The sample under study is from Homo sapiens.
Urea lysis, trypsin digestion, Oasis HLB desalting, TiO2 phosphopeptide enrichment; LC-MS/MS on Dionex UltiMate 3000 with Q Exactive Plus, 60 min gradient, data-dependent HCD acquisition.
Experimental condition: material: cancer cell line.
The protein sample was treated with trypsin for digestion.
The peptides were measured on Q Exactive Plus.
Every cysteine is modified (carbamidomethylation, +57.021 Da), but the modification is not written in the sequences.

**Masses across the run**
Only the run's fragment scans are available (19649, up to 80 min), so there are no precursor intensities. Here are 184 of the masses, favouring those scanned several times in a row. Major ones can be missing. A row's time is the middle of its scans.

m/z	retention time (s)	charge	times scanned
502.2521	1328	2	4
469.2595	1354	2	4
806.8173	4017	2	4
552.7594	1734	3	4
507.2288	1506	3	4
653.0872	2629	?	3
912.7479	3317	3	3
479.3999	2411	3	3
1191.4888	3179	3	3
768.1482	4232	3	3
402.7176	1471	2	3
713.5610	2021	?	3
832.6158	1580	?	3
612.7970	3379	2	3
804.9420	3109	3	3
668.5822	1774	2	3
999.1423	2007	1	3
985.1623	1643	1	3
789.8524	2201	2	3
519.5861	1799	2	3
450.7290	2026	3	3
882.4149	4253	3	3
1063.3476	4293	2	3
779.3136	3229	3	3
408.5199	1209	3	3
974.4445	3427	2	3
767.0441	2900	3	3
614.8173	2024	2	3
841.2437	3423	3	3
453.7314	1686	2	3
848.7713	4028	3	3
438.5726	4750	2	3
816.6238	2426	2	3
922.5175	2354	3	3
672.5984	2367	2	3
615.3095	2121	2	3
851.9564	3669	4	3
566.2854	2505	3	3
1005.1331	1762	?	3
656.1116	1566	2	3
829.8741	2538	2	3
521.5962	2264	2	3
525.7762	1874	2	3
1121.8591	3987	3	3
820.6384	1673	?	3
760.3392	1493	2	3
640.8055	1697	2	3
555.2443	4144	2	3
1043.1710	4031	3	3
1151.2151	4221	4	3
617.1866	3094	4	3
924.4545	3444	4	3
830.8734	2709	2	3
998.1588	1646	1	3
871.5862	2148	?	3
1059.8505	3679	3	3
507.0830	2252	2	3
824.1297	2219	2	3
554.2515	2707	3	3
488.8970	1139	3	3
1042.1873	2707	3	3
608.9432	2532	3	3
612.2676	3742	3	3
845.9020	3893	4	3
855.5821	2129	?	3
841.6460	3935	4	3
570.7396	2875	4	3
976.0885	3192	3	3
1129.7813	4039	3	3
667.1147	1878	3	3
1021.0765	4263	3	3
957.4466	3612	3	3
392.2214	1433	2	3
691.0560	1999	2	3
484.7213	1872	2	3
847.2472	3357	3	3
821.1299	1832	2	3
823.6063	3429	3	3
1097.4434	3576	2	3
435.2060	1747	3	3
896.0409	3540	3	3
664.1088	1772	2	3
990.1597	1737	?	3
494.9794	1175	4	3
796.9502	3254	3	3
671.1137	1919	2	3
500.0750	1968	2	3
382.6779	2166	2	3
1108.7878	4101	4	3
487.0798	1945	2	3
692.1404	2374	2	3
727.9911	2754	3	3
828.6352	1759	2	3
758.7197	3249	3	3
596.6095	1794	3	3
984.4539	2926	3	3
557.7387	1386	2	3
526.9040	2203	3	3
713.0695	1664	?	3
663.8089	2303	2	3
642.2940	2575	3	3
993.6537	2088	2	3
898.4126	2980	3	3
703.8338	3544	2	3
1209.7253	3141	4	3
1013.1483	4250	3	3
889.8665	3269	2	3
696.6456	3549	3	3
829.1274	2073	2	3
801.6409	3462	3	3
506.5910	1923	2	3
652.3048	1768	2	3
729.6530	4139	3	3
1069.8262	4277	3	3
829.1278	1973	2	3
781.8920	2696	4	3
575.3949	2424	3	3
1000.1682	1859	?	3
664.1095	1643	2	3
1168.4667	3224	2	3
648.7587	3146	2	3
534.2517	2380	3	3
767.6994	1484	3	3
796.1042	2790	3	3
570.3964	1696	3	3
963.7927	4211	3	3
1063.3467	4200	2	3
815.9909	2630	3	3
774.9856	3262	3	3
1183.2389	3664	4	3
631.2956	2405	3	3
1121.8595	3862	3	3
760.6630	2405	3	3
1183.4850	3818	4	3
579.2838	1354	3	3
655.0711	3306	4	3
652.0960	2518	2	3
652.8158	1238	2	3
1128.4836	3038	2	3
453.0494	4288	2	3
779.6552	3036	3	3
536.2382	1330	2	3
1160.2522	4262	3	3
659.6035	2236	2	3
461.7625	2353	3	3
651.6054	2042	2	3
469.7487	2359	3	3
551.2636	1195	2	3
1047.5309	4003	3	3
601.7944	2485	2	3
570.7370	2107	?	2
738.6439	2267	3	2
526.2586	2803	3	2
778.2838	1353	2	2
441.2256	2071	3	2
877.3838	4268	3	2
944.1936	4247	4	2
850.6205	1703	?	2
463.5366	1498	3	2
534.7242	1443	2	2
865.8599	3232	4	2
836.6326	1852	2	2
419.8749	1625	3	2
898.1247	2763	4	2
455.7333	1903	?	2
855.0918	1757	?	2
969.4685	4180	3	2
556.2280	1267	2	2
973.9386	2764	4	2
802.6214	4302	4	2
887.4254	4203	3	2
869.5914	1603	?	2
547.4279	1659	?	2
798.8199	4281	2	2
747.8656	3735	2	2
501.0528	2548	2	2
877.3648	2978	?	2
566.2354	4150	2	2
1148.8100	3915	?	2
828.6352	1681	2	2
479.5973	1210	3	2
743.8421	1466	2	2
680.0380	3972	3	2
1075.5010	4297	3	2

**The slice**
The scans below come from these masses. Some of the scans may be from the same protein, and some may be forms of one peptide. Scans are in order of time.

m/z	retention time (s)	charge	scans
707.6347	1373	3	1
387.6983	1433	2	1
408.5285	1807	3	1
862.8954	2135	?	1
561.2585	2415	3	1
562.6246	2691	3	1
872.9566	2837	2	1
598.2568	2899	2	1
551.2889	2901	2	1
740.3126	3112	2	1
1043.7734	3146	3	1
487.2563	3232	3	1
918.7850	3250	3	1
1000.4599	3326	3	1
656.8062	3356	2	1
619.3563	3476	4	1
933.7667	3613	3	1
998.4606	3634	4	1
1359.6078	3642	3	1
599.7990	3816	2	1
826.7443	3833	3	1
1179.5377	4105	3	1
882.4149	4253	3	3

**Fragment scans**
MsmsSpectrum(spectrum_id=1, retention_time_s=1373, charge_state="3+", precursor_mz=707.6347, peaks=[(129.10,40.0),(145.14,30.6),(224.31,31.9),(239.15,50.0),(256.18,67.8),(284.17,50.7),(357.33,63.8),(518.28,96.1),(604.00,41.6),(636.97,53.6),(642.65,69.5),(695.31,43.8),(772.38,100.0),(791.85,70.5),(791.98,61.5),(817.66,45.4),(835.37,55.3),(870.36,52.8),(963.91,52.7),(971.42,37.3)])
Fragment matches: 129.10: y1-H2O | 239.15: b2-NH3 | 256.18: b2 | 284.17: y2 | 518.28: y4 | 772.38: y7-H3PO4 | 835.37: b7 | 870.36: y7 | 971.42: y8
Suggested sequence: VRPSS[Phospho]DLNNSTGQS[Phospho]PHHK
Probability correct: 55%
Runners-up: VRPS[Phospho]SDLNNSTGQS[Phospho]PHHK - 25%
Source protein: MAP/microtubule affinity-regulating kinase 3 (MARK3, P27448)

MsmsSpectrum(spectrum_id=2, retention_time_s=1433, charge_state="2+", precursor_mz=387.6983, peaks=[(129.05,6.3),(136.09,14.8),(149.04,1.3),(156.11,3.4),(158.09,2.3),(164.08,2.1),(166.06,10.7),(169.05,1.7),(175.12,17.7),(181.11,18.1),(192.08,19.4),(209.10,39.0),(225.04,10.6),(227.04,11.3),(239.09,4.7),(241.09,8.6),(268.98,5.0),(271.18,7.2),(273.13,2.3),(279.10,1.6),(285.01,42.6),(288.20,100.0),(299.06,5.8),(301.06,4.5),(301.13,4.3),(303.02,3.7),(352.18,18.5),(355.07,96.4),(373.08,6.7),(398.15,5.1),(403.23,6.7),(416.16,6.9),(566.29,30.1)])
Fragment matches: none made
Suggested sequence: no confident match

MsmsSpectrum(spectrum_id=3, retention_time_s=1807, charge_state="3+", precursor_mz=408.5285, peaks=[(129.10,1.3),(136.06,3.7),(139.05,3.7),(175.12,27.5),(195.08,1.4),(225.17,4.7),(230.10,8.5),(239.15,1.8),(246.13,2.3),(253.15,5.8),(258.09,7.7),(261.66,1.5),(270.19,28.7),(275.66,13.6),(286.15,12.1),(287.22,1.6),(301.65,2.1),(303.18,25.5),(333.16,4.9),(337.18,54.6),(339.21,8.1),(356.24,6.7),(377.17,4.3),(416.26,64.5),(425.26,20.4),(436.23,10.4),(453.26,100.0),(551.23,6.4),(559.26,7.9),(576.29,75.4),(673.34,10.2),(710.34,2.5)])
Fragment matches: 175.12: y1 | 230.10: PC-CO internal | 258.09: PC internal | 270.19: b2 | 275.66: b5-H3PO4(2+) | 286.15: y2-NH3 | 303.18: y2 | 337.18: y5(2+) | 339.21: b3-H3PO4 | 416.26: y3 | 453.26: b4-H3PO4 | 551.23: b4 | 559.26: y4-NH3 | 576.29: y4 | 673.34: y5 | 710.34: b6-H3PO4
Suggested sequence: RLS[Phospho]NPCIQR
Probability correct: 99%
Source protein: Isoform 2 of Pleckstrin homology domain-containing family A member 1 (PLEKHA1, Q9HB21-2)

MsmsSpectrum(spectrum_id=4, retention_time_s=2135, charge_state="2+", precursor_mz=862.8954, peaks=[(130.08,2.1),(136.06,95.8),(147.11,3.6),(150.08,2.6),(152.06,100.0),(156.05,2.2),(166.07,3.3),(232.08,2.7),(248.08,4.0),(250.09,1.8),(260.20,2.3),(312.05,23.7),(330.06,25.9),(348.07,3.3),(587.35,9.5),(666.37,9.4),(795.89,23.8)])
Fragment matches: 130.08: y1-NH3 | 147.11: y1 | 260.20: y2 | 587.35: y5
Suggested sequence: QDTSSS[Phospho]TTHLAQQLK
Probability correct: 10%
Runners-up: QDTSSSTT[Phospho]HLAQQLK - 10%; QDTS[Phospho]SSTTHLAQQLK - 10%; QDTSS[Phospho]STTHLAQQLK - 10%
Source protein: Anillin (ANLN, Q9NQW6), if the peptide is right

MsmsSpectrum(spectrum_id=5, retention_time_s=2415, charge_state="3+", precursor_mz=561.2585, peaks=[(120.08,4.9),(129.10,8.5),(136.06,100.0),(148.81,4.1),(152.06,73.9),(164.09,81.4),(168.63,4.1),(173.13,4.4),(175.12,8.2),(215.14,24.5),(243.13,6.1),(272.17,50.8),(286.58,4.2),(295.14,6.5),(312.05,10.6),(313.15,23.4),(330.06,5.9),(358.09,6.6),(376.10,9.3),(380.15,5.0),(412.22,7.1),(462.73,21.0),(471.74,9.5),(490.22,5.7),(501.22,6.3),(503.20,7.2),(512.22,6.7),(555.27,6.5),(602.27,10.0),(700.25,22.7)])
Fragment matches: 175.12: y1 | 215.14: a2 | 243.13: b2 | 272.17: y2 | 295.14: PTN-H2O internal | 313.15: PTN internal | 412.22: PTNV internal | 501.22: y4-H3PO4 | 555.27: b5 | 602.27: y5-H3PO4 | 700.25: y5
Suggested sequence: LEPTNVQTVTCS[Phospho]PR
Probability correct: 85%
Source protein: Cell division control protein 6 homolog (CDC6, Q99741)

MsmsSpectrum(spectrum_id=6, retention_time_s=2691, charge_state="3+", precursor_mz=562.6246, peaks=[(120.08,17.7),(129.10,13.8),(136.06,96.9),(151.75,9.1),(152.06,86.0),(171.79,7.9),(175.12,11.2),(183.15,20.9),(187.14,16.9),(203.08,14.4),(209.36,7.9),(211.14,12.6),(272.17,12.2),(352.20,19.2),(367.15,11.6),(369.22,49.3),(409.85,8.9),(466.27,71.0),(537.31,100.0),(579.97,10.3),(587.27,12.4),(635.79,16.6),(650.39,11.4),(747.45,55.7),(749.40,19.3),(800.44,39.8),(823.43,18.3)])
Fragment matches: 175.12: y1 | 183.15: PI-CO internal | 211.14: PI internal | 272.17: y2 | 352.20: y3-NH3 | 369.22: y3 | 466.27: y4 | 537.31: y5 | 650.39: y6 | 747.45: y7
Suggested sequence: KASSLDS[Phospho]AVPIAPPPR
Probability correct: 45%
Runners-up: KASS[Phospho]LDSAVPIAPPPR - 25%; KAS[Phospho]SLDSAVPIAPPPR - 20%
Source protein: E3 ubiquitin-protein ligase SH3RF1 (SH3RF1, Q7Z6J0)

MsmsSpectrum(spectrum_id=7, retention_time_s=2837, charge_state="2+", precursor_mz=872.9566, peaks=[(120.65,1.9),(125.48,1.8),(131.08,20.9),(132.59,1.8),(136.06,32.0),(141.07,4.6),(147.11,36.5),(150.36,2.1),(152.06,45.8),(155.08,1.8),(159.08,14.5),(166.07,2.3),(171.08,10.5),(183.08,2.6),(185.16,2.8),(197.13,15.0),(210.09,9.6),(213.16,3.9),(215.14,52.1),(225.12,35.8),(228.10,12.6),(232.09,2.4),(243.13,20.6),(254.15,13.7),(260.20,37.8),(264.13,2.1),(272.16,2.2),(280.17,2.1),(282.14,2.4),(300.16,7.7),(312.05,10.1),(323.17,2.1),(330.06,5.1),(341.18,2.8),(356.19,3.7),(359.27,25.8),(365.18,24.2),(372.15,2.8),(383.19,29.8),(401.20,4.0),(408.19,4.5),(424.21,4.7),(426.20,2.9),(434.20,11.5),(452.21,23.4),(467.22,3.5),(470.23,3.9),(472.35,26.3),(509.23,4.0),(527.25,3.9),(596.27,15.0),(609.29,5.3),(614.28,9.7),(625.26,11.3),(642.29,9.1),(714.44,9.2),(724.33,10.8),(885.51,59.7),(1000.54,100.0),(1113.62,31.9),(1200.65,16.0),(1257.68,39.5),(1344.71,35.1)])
Fragment matches: 131.08: GT-CO internal | 141.07: GT-H2O internal | 147.11: y1 | 159.08: GT internal | 185.16: LV-CO internal | 213.16: LV internal | 215.14: a2 | 225.12: b2-H2O | 232.09: SGS internal | 243.13: b2 | 260.20: y2 | 272.16: a3 | 282.14: b3-H2O | 300.16: b3 | 359.27: y3 | 383.19: b4-H2O | 401.20: b4 | 470.23: b5-H2O | 472.35: y4 | 527.25: b6-H2O | 614.28: b7-H2O | 714.44: y6 | 885.51: y8 | 1000.54: y9 | 1113.62: y10 | 1200.65: y11 | 1257.68: y12 | 1344.71: y13
Suggested sequence: ELGTSGSIDGNNQLVIK
Probability correct: 99%
Source protein: Eukaryotic translation initiation factor 2 subunit 2 (EIF2S2, P20042)

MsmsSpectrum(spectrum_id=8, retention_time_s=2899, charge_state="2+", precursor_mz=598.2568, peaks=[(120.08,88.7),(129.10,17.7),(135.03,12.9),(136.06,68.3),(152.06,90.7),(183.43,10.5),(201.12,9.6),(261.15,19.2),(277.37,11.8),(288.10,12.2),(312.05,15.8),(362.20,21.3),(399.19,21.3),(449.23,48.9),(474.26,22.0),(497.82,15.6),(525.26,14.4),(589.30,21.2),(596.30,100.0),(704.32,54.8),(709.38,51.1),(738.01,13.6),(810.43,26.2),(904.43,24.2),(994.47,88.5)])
Fragment matches: 120.08: imm F | 129.10: y1-H2O | 261.15: y3 | 288.10: b3-H3PO4 | 362.20: y4 | 449.23: y5 | 596.30: y6 | 709.38: y7 | 810.43: y8
Suggested sequence: MS[Phospho]STIFSTGGK
Probability correct: 85%
Runners-up: MSS[Phospho]TIFSTGGK - 10%
Source protein: Serine/threonine-protein kinase PAK 2 (PAK2, Q13177)

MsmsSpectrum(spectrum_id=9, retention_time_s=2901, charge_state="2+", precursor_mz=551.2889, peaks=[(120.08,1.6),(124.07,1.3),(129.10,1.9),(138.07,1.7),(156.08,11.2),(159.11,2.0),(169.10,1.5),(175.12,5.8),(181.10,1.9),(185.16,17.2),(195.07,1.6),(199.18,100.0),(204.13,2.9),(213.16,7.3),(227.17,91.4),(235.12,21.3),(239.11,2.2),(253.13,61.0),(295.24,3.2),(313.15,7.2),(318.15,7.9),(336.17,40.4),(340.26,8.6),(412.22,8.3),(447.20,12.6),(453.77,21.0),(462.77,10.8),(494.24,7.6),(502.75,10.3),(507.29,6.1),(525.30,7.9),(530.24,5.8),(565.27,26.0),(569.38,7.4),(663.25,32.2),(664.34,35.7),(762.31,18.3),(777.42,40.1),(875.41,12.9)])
Fragment matches: 138.07: y1-H2O | 156.08: y1 | 185.16: IV-CO internal | 199.18: a2 | 213.16: IV internal | 227.17: b2 | 235.12: y2-H2O | 253.13: y2 | 336.17: y3-H3PO4 | 340.26: b3 | 565.27: y5-H3PO4 | 663.25: y5 | 664.34: y6-H3PO4 | 762.31: y6 | 777.42: y7-H3PO4
Suggested sequence: ILIVTQT[Phospho]PH
Probability correct: 95%
Source protein: La-related protein 1 (LARP1, Q6PKG0)

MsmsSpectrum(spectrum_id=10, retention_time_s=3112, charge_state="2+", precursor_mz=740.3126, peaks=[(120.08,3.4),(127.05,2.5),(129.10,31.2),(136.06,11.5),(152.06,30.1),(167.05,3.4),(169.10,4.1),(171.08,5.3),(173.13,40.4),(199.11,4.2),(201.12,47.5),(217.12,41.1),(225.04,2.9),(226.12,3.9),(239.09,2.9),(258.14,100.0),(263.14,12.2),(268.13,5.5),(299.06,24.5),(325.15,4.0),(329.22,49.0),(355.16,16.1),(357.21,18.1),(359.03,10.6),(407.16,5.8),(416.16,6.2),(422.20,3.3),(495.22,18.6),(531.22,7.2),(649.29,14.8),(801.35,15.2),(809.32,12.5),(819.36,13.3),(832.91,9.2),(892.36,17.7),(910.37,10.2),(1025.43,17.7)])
Fragment matches: 169.10: PA internal | 173.13: a2 | 199.11: y2-H2O | 201.12: b2 | 217.12: y2 | 226.12: PAG internal | 258.14: b3 | 329.22: a4 | 355.16: PAGE internal | 357.21: b4 | 416.16: y4-H2O | 531.22: y5 | 1025.43: y11-H3PO4
Suggested sequence: SLGVPAGEAS[Phospho]PGCTP
Probability correct: 90%
Source protein: Copine-7 (CPNE7, Q9UBL6)

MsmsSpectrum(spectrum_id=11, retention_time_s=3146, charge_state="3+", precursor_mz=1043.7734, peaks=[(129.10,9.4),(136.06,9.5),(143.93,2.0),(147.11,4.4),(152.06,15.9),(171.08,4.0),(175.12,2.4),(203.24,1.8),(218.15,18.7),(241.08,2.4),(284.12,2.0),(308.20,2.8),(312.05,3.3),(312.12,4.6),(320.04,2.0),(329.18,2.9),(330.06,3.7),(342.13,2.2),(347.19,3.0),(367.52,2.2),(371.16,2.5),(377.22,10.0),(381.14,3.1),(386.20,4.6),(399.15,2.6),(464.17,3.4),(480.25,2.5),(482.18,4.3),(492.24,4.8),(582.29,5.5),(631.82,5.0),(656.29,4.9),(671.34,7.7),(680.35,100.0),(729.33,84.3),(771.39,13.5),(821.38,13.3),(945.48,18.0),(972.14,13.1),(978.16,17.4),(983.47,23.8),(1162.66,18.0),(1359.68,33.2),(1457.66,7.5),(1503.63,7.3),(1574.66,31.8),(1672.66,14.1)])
Fragment matches: 129.10: y1-H2O | 147.11: y1 | 218.15: y2 | 241.08: b2 | 284.12: a3 | 308.20: PPL internal | 312.12: b3 | 329.18: y3-H2O | 342.13: PED internal | 347.19: y3 | 371.16: a4 | 381.14: b4-H2O | 386.20: y7(2+) | 399.15: b4 | 482.18: b5-H2O | 492.24: y9(2+) | 631.82: y12-H3PO4(2+) | 680.35: y13-H3PO4(2+) | 729.33: y13(2+) | 771.39: y7 | 983.47: y9 | 1359.68: y13-H3PO4 | 1457.66: y13 | 1503.63: b15-H3PO4 | 1574.66: b16-H3PO4 | 1672.66: b16
Suggested sequence: [Gln->pyro-Glu]-QEASTGQS[Phospho]PEDHASLAPPLS[Phospho]PDHSSLEAK
Probability correct: 55%
Runners-up: [Gln->pyro-Glu]-QEASTGQSPEDHAS[Phospho]LAPPLS[Phospho]PDHSSLEAK - 15%; [Gln->pyro-Glu]-QEAST[Phospho]GQSPEDHASLAPPLS[Phospho]PDHSSLEAK - 15%
Source protein: Nestin (NES, P48681)

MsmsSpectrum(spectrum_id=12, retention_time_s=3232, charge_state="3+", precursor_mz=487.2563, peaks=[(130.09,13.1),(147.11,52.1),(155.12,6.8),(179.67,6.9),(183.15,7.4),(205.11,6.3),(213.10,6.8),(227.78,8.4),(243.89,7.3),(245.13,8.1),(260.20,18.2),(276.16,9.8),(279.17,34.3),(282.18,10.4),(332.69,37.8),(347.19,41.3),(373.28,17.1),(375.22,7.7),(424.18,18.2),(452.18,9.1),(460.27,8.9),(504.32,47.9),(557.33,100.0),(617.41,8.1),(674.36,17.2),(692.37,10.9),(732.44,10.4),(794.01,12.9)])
Fragment matches: 130.09: y1-NH3 | 147.11: y1 | 276.16: y2 | 279.17: y5(2+) | 282.18: PLA internal | 347.19: y3 | 460.27: y4 | 557.33: y5 | 692.37: b7-H3PO4
Suggested sequence: S[Phospho]LTAHSLLPLAEK
Probability correct: 55%
Runners-up: SLTAHS[Phospho]LLPLAEK - 25%; SLT[Phospho]AHSLLPLAEK - 15%
Source protein: Ras GTPase-activating-like protein IQGAP3 (IQGAP3, Q86VI3)

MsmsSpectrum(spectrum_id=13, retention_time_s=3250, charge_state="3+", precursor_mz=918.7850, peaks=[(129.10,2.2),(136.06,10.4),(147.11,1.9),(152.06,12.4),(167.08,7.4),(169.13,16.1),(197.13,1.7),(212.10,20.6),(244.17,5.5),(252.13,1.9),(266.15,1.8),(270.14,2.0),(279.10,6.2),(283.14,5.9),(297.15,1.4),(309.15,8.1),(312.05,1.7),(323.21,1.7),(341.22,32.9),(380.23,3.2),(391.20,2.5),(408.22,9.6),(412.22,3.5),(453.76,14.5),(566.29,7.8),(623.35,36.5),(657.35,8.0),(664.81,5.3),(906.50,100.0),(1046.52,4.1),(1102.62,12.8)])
Fragment matches: 129.10: y1-H2O | 147.11: y1 | 197.13: PV internal | 212.10: PN internal | 244.17: y2 | 252.13: PAT-H2O internal | 270.14: PAT internal | 279.10: b2 | 283.14: PAN internal | 309.15: PNP internal | 323.21: y3-H2O | 341.22: y3 | 408.22: PNPV internal | 412.22: PATAA internal | 453.76: y9(2+) | 566.29: PSVPAN internal | 623.35: y6 | 906.50: y9 | 1102.62: y11
Suggested sequence: YDIPATAATATS[Phospho]PTPNPVPSVPANPPK
Probability correct: 50%
Runners-up: YDIPATAATATSPT[Phospho]PNPVPSVPANPPK - 20%; YDIPATAATAT[Phospho]SPTPNPVPSVPANPPK - 5%; YDIPAT[Phospho]AATATSPTPNPVPSVPANPPK - 5%
Source protein: Host cell factor 1 (HCFC1, P51610)

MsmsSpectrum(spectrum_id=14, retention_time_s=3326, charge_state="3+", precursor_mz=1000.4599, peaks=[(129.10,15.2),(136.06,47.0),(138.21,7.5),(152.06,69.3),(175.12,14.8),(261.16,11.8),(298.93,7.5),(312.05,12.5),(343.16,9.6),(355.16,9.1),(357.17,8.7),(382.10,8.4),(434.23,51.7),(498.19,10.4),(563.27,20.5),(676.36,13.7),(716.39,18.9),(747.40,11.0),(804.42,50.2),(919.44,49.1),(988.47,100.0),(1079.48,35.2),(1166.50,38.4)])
Fragment matches: 175.12: y1 | 261.16: IF internal | 343.16: b4 | 357.17: AGDI internal | 434.23: y4 | 563.27: y5 | 676.36: y6 | 716.39: b7 | 747.40: y7 | 804.42: y8 | 919.44: y9 | 1079.48: y10 | 1166.50: y11
Suggested sequence: VAGDIFLVEGTNNNSQSSSCN[Deamidated]GALESTAR
Probability correct: 90%
Source protein: Calmin (CLMN, Q96JQ2)

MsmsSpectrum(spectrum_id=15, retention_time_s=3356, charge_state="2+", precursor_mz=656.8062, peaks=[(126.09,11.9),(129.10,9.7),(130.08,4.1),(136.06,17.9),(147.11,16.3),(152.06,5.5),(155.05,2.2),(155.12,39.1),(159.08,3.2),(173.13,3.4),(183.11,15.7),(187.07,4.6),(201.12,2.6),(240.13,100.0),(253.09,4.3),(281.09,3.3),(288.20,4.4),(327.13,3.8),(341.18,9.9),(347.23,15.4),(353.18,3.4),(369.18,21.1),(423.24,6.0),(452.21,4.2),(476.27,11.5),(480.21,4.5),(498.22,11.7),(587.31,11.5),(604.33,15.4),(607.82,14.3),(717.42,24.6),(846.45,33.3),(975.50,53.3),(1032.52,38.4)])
Fragment matches: 129.10: y1-H2O | 130.08: y1-NH3 | 147.11: y1 | 159.08: GE-CO internal | 173.13: SL-CO internal | 183.11: b2-H3PO4 | 187.07: GE internal | 201.12: SL internal | 240.13: b3-H3PO4 | 253.09: a2 | 281.09: b2 | 347.23: y3 | 369.18: b4-H3PO4 | 476.27: y4 | 498.22: b5-H3PO4 | 604.33: y5 | 607.82: precursor-H3PO4(2+) | 717.42: y6 | 846.45: y7 | 975.50: y8 | 1032.52: y9
Suggested sequence: S[Phospho]LGEEIQESLK
Probability correct: 99%
Source protein: Nestin (NES, P48681)

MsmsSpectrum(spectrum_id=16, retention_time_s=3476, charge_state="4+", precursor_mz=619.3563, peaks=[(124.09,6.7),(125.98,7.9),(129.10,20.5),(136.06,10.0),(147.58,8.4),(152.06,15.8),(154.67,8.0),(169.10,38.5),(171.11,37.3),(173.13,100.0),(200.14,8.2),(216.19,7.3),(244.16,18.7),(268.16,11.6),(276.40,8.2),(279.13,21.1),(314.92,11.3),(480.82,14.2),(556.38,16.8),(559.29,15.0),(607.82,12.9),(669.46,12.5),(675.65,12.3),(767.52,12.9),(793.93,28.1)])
Fragment matches: 129.10: y1-H2O | 173.13: a2 | 244.16: y2 | 268.16: PAV internal | 480.82: y9(2+) | 556.38: y5 | 669.46: y6
Suggested sequence: SLPTPAVLLS[Phospho]PTKEPPPLLAKPK
Probability correct: 30%
Runners-up: SLPT[Phospho]PAVLLSPTKEPPPLLAKPK - 15%; S[Phospho]LPTPAVLLSPTKEPPPLLAKPK - 10%
Source protein: Palladin (PALLD, Q8WX93), if the peptide is right

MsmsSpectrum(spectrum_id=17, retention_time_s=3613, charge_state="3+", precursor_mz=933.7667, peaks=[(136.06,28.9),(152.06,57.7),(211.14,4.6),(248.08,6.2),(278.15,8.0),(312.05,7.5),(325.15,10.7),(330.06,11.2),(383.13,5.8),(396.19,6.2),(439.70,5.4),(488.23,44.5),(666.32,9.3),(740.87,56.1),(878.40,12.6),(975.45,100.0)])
Fragment matches: 211.14: PI internal | 325.15: y6-NH3(2+) | 439.70: y8(2+) | 488.23: y9(2+) | 666.32: y6 | 740.87: y14(2+) | 878.40: y8 | 975.45: y9
Suggested sequence: GS[Phospho]NEDPILAPSGTPPPTIPPDETFGGR
Probability correct: 25%
Runners-up: GSNEDPILAPSGT[Phospho]PPPTIPPDETFGGR - 15%; GSNEDPILAPS[Phospho]GTPPPTIPPDETFGGR - 15%
Source protein: Proline-, glutamic acid- and leucine-rich protein 1 (PELP1, Q8IZL8), if the peptide is right

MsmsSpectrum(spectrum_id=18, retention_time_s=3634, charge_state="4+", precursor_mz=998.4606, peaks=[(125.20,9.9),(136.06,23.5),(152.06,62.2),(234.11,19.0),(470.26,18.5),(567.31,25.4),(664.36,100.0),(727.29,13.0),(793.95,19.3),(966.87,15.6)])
Fragment matches: 470.26: y4 | 567.31: y5 | 664.36: y6 | 727.29: b6
Suggested sequence: TECQAHPGPSS[Phospho]PCAQQLPVSSLFQGPENLQPPPPEK at M+1
Probability correct: 35%
Runners-up: TECQAHPGPS[Phospho]SPCAQQLPVSSLFQGPENLQPPPPEK at M+1 - 10%; TECQAHPGPSSPCAQQLPVS[Phospho]SLFQGPENLQPPPPEK at M+1 - 5%; TECQAHPGPSSPCAQQLPVSS[Phospho]LFQGPENLQPPPPEK at M+1 - 5%
Source protein: Mitogen-activated protein kinase-binding protein 1 (MAPKBP1, O60336), if the peptide is right

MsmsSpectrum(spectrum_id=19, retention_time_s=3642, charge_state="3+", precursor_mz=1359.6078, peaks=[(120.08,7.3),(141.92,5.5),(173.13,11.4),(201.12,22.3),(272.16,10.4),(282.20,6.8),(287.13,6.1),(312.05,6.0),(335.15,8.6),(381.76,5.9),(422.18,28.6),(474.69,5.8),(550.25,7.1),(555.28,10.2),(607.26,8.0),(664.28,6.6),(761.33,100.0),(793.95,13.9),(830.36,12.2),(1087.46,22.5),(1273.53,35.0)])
Fragment matches: 120.08: imm F | 173.13: a2 | 201.12: b2 | 272.16: b3 | 287.13: ASQ internal | 335.15: y2 | 422.18: y3 | 550.25: y4 | 555.28: PTELN internal | 607.26: y5 | 664.28: y6 | 761.33: y7 | 830.36: y8-H3PO4 | 1087.46: y11-H3PO4 | 1273.53: y13-H3PO4
Suggested sequence: SLASQPTELNSEVLEQSQQSTSLTFGEGAES[Phospho]PGGQSCR
Probability correct: 90%
Source protein: FERM, ARHGEF and pleckstrin domain-containing protein 1 (FARP1, Q9Y4F1)

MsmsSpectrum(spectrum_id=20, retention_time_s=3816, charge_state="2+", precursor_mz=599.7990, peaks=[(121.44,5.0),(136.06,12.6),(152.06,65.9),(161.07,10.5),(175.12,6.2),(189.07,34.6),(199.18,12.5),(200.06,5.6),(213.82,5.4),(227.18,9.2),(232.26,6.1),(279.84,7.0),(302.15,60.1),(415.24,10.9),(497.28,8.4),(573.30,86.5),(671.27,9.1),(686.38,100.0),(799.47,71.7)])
Fragment matches: 161.07: a2 | 175.12: y1 | 189.07: b2 | 199.18: IL-CO internal | 227.18: IL internal | 302.15: b3 | 415.24: b4 | 573.30: y5-H3PO4 | 671.27: y5 | 686.38: y6-H3PO4 | 799.47: y7-H3PO4
Suggested sequence: GMILLS[Phospho]ELSR
Probability correct: 75%
Runners-up: GMILLSELS[Phospho]R - 25%
Source protein: Eukaryotic translation initiation factor 2 subunit 1 (EIF2S1, P05198)

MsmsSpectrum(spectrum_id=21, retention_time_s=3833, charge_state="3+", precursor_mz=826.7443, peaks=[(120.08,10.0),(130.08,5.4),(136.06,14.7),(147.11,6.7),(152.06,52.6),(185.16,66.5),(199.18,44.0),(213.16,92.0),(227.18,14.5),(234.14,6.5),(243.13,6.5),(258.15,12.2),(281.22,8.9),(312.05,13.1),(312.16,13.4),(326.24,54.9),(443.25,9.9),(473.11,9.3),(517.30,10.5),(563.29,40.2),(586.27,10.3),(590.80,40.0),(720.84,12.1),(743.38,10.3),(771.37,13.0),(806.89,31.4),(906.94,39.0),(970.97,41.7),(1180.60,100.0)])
Fragment matches: 130.08: y1-NH3 | 147.11: y1 | 185.16: a2 | 199.18: LL-CO internal | 213.16: b2 | 227.18: LL internal | 243.13: IE internal | 258.15: y2-H2O | 326.24: b3 | 443.25: LIES internal | 517.30: y4 | 590.80: y10-H3PO4(2+) | 720.84: y12-H3PO4(2+) | 771.37: y13-H3PO4(2+) | 806.89: y14-H3PO4(2+) | 906.94: y16-H3PO4(2+) | 1180.60: y10-H3PO4
Suggested sequence: VLLIESLATMEPDS[Phospho]RPELQEK
Probability correct: 99%
Source protein: Proteasome adapter and scaffold protein ECM29 (ECPAS, Q5VYK3)

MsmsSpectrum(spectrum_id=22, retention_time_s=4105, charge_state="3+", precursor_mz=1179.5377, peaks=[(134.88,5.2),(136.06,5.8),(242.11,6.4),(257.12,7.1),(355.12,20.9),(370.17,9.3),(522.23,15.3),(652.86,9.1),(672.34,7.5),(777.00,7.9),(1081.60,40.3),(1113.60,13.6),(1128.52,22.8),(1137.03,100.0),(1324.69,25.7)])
Fragment matches: 242.11: b2 | 257.12: QQ internal | 370.17: b3 | 1113.60: y9 | 1128.52: y19-NH3(2+) | 1137.03: y19(2+) | 1324.69: y11
Suggested sequence: [Acetyl]-AQQTS[Phospho]PDTLTVPEVDNPHCPNPWLNEDLVK
Probability correct: 40%
Runners-up: [Acetyl]-AQQTSPDTLT[Phospho]VPEVDNPHCPNPWLNEDLVK - 10%; [Acetyl]-AQQTSPDT[Phospho]LTVPEVDNPHCPNPWLNEDLVK - 5%; [Acetyl]-AQQT[Phospho]SPDTLTVPEVDNPHCPNPWLNEDLVK - 5%
Source protein: Isoform 5 of 3',5'-cyclic-AMP phosphodiesterase 4D (PDE4D, Q08499-6) (or a close relative), if the peptide is right

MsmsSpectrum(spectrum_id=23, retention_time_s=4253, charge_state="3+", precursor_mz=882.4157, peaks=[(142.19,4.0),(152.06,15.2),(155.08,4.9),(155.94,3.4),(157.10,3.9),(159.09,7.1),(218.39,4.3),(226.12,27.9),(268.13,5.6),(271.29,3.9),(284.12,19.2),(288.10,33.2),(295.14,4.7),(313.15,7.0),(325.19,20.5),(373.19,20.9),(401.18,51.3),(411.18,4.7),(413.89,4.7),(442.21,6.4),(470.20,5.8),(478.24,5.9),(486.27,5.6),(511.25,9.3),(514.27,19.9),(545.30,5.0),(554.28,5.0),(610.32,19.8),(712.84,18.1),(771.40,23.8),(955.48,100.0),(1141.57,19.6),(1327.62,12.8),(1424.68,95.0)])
Fragment matches: 155.08: PG internal | 159.09: imm W | 226.12: PQ internal | 284.12: PGE internal | 288.10: b3-H3PO4 | 295.14: SPQ-H2O internal | 313.15: SPQ internal | 325.19: PQV internal | 401.18: b4-H3PO4 | 470.20: PGEW internal | 478.24: y9(2+) | 511.25: PTSPQ internal | 514.27: b5-H3PO4 | 545.30: y5 | 610.32: PTSPQV internal | 712.84: y13(2+) | 771.40: y7 | 955.48: y9 | 1141.57: y10 | 1327.62: y12 | 1424.68: y13
Suggested sequence: SMS[Phospho]LIPTSPQVPGEWPSPEELGAR
Probability correct: 30%
Runners-up: S[Phospho]MSLIPTSPQVPGEWPSPEELGAR - 30%; SMSLIPTS[Phospho]PQVPGEWPSPEELGAR - 25%
Source protein: Protein Smaug homolog 2 (SAMD4B, Q5PRF9)

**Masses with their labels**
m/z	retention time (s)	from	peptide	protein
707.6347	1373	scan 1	VRPSS[Phospho]DLNNSTGQS[Phospho]PHHK (site uncertain)	MARK3
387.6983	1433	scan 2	unknown	-
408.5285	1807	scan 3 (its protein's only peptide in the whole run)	RLS[Phospho]NPCIQR	PLEKHA1 (rests on one peptide)
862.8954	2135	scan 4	QDTSSS[Phospho]TTHLAQQLK (only a guess)	ANLN, if the peptide is right
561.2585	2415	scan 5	LEPTNVQTVTCS[Phospho]PR	CDC6
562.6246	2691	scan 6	KASSLDS[Phospho]AVPIAPPPR (site uncertain)	SH3RF1
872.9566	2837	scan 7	ELGTSGSIDGNNQLVIK	EIF2S2
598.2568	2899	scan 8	MS[Phospho]STIFSTGGK (site uncertain)	PAK2
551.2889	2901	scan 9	ILIVTQT[Phospho]PH	LARP1
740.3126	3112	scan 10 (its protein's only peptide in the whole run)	SLGVPAGEAS[Phospho]PGCTP	CPNE7 (rests on one peptide)
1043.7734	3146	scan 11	[Gln->pyro-Glu]-QEASTGQS[Phospho]PEDHASLAPPLS[Phospho]PDHSSLEAK (site uncertain)	NES
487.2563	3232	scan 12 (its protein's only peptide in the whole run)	S[Phospho]LTAHSLLPLAEK (site uncertain)	IQGAP3 (rests on one peptide)
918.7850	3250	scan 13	YDIPATAATATS[Phospho]PTPNPVPSVPANPPK (site uncertain)	HCFC1
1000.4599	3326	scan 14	VAGDIFLVEGTNNNSQSSSCN[Deamidated]GALESTAR	CLMN
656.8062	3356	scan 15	S[Phospho]LGEEIQESLK	NES
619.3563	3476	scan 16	SLPTPAVLLS[Phospho]PTKEPPPLLAKPK (only a guess)	PALLD, if the peptide is right
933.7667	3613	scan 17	GS[Phospho]NEDPILAPSGTPPPTIPPDETFGGR (only a guess)	PELP1, if the peptide is right
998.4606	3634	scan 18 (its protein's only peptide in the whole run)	TECQAHPGPSS[Phospho]PCAQQLPVSSLFQGPENLQPPPPEK at M+1 (only a guess)	MAPKBP1, if the peptide is right (rests on one peptide)
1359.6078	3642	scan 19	SLASQPTELNSEVLEQSQQSTSLTFGEGAES[Phospho]PGGQSCR	FARP1
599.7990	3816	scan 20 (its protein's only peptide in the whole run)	GMILLS[Phospho]ELSR (site uncertain)	EIF2S1 (rests on one peptide)
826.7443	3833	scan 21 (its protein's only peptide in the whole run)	VLLIESLATMEPDS[Phospho]RPELQEK	ECPAS (rests on one peptide)
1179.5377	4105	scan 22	[Acetyl]-AQQTS[Phospho]PDTLTVPEVDNPHCPNPWLNEDLVK (only a guess)	PDE4D (or a close relative), if the peptide is right
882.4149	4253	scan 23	SMS[Phospho]LIPTSPQVPGEWPSPEELGAR (site uncertain)	SAMD4B

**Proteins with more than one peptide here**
- Scans 11 and 15: 2 peptides of Nestin (NES, P48681). These scans cover residues 452-480 and 548-558 of its 1621 residues.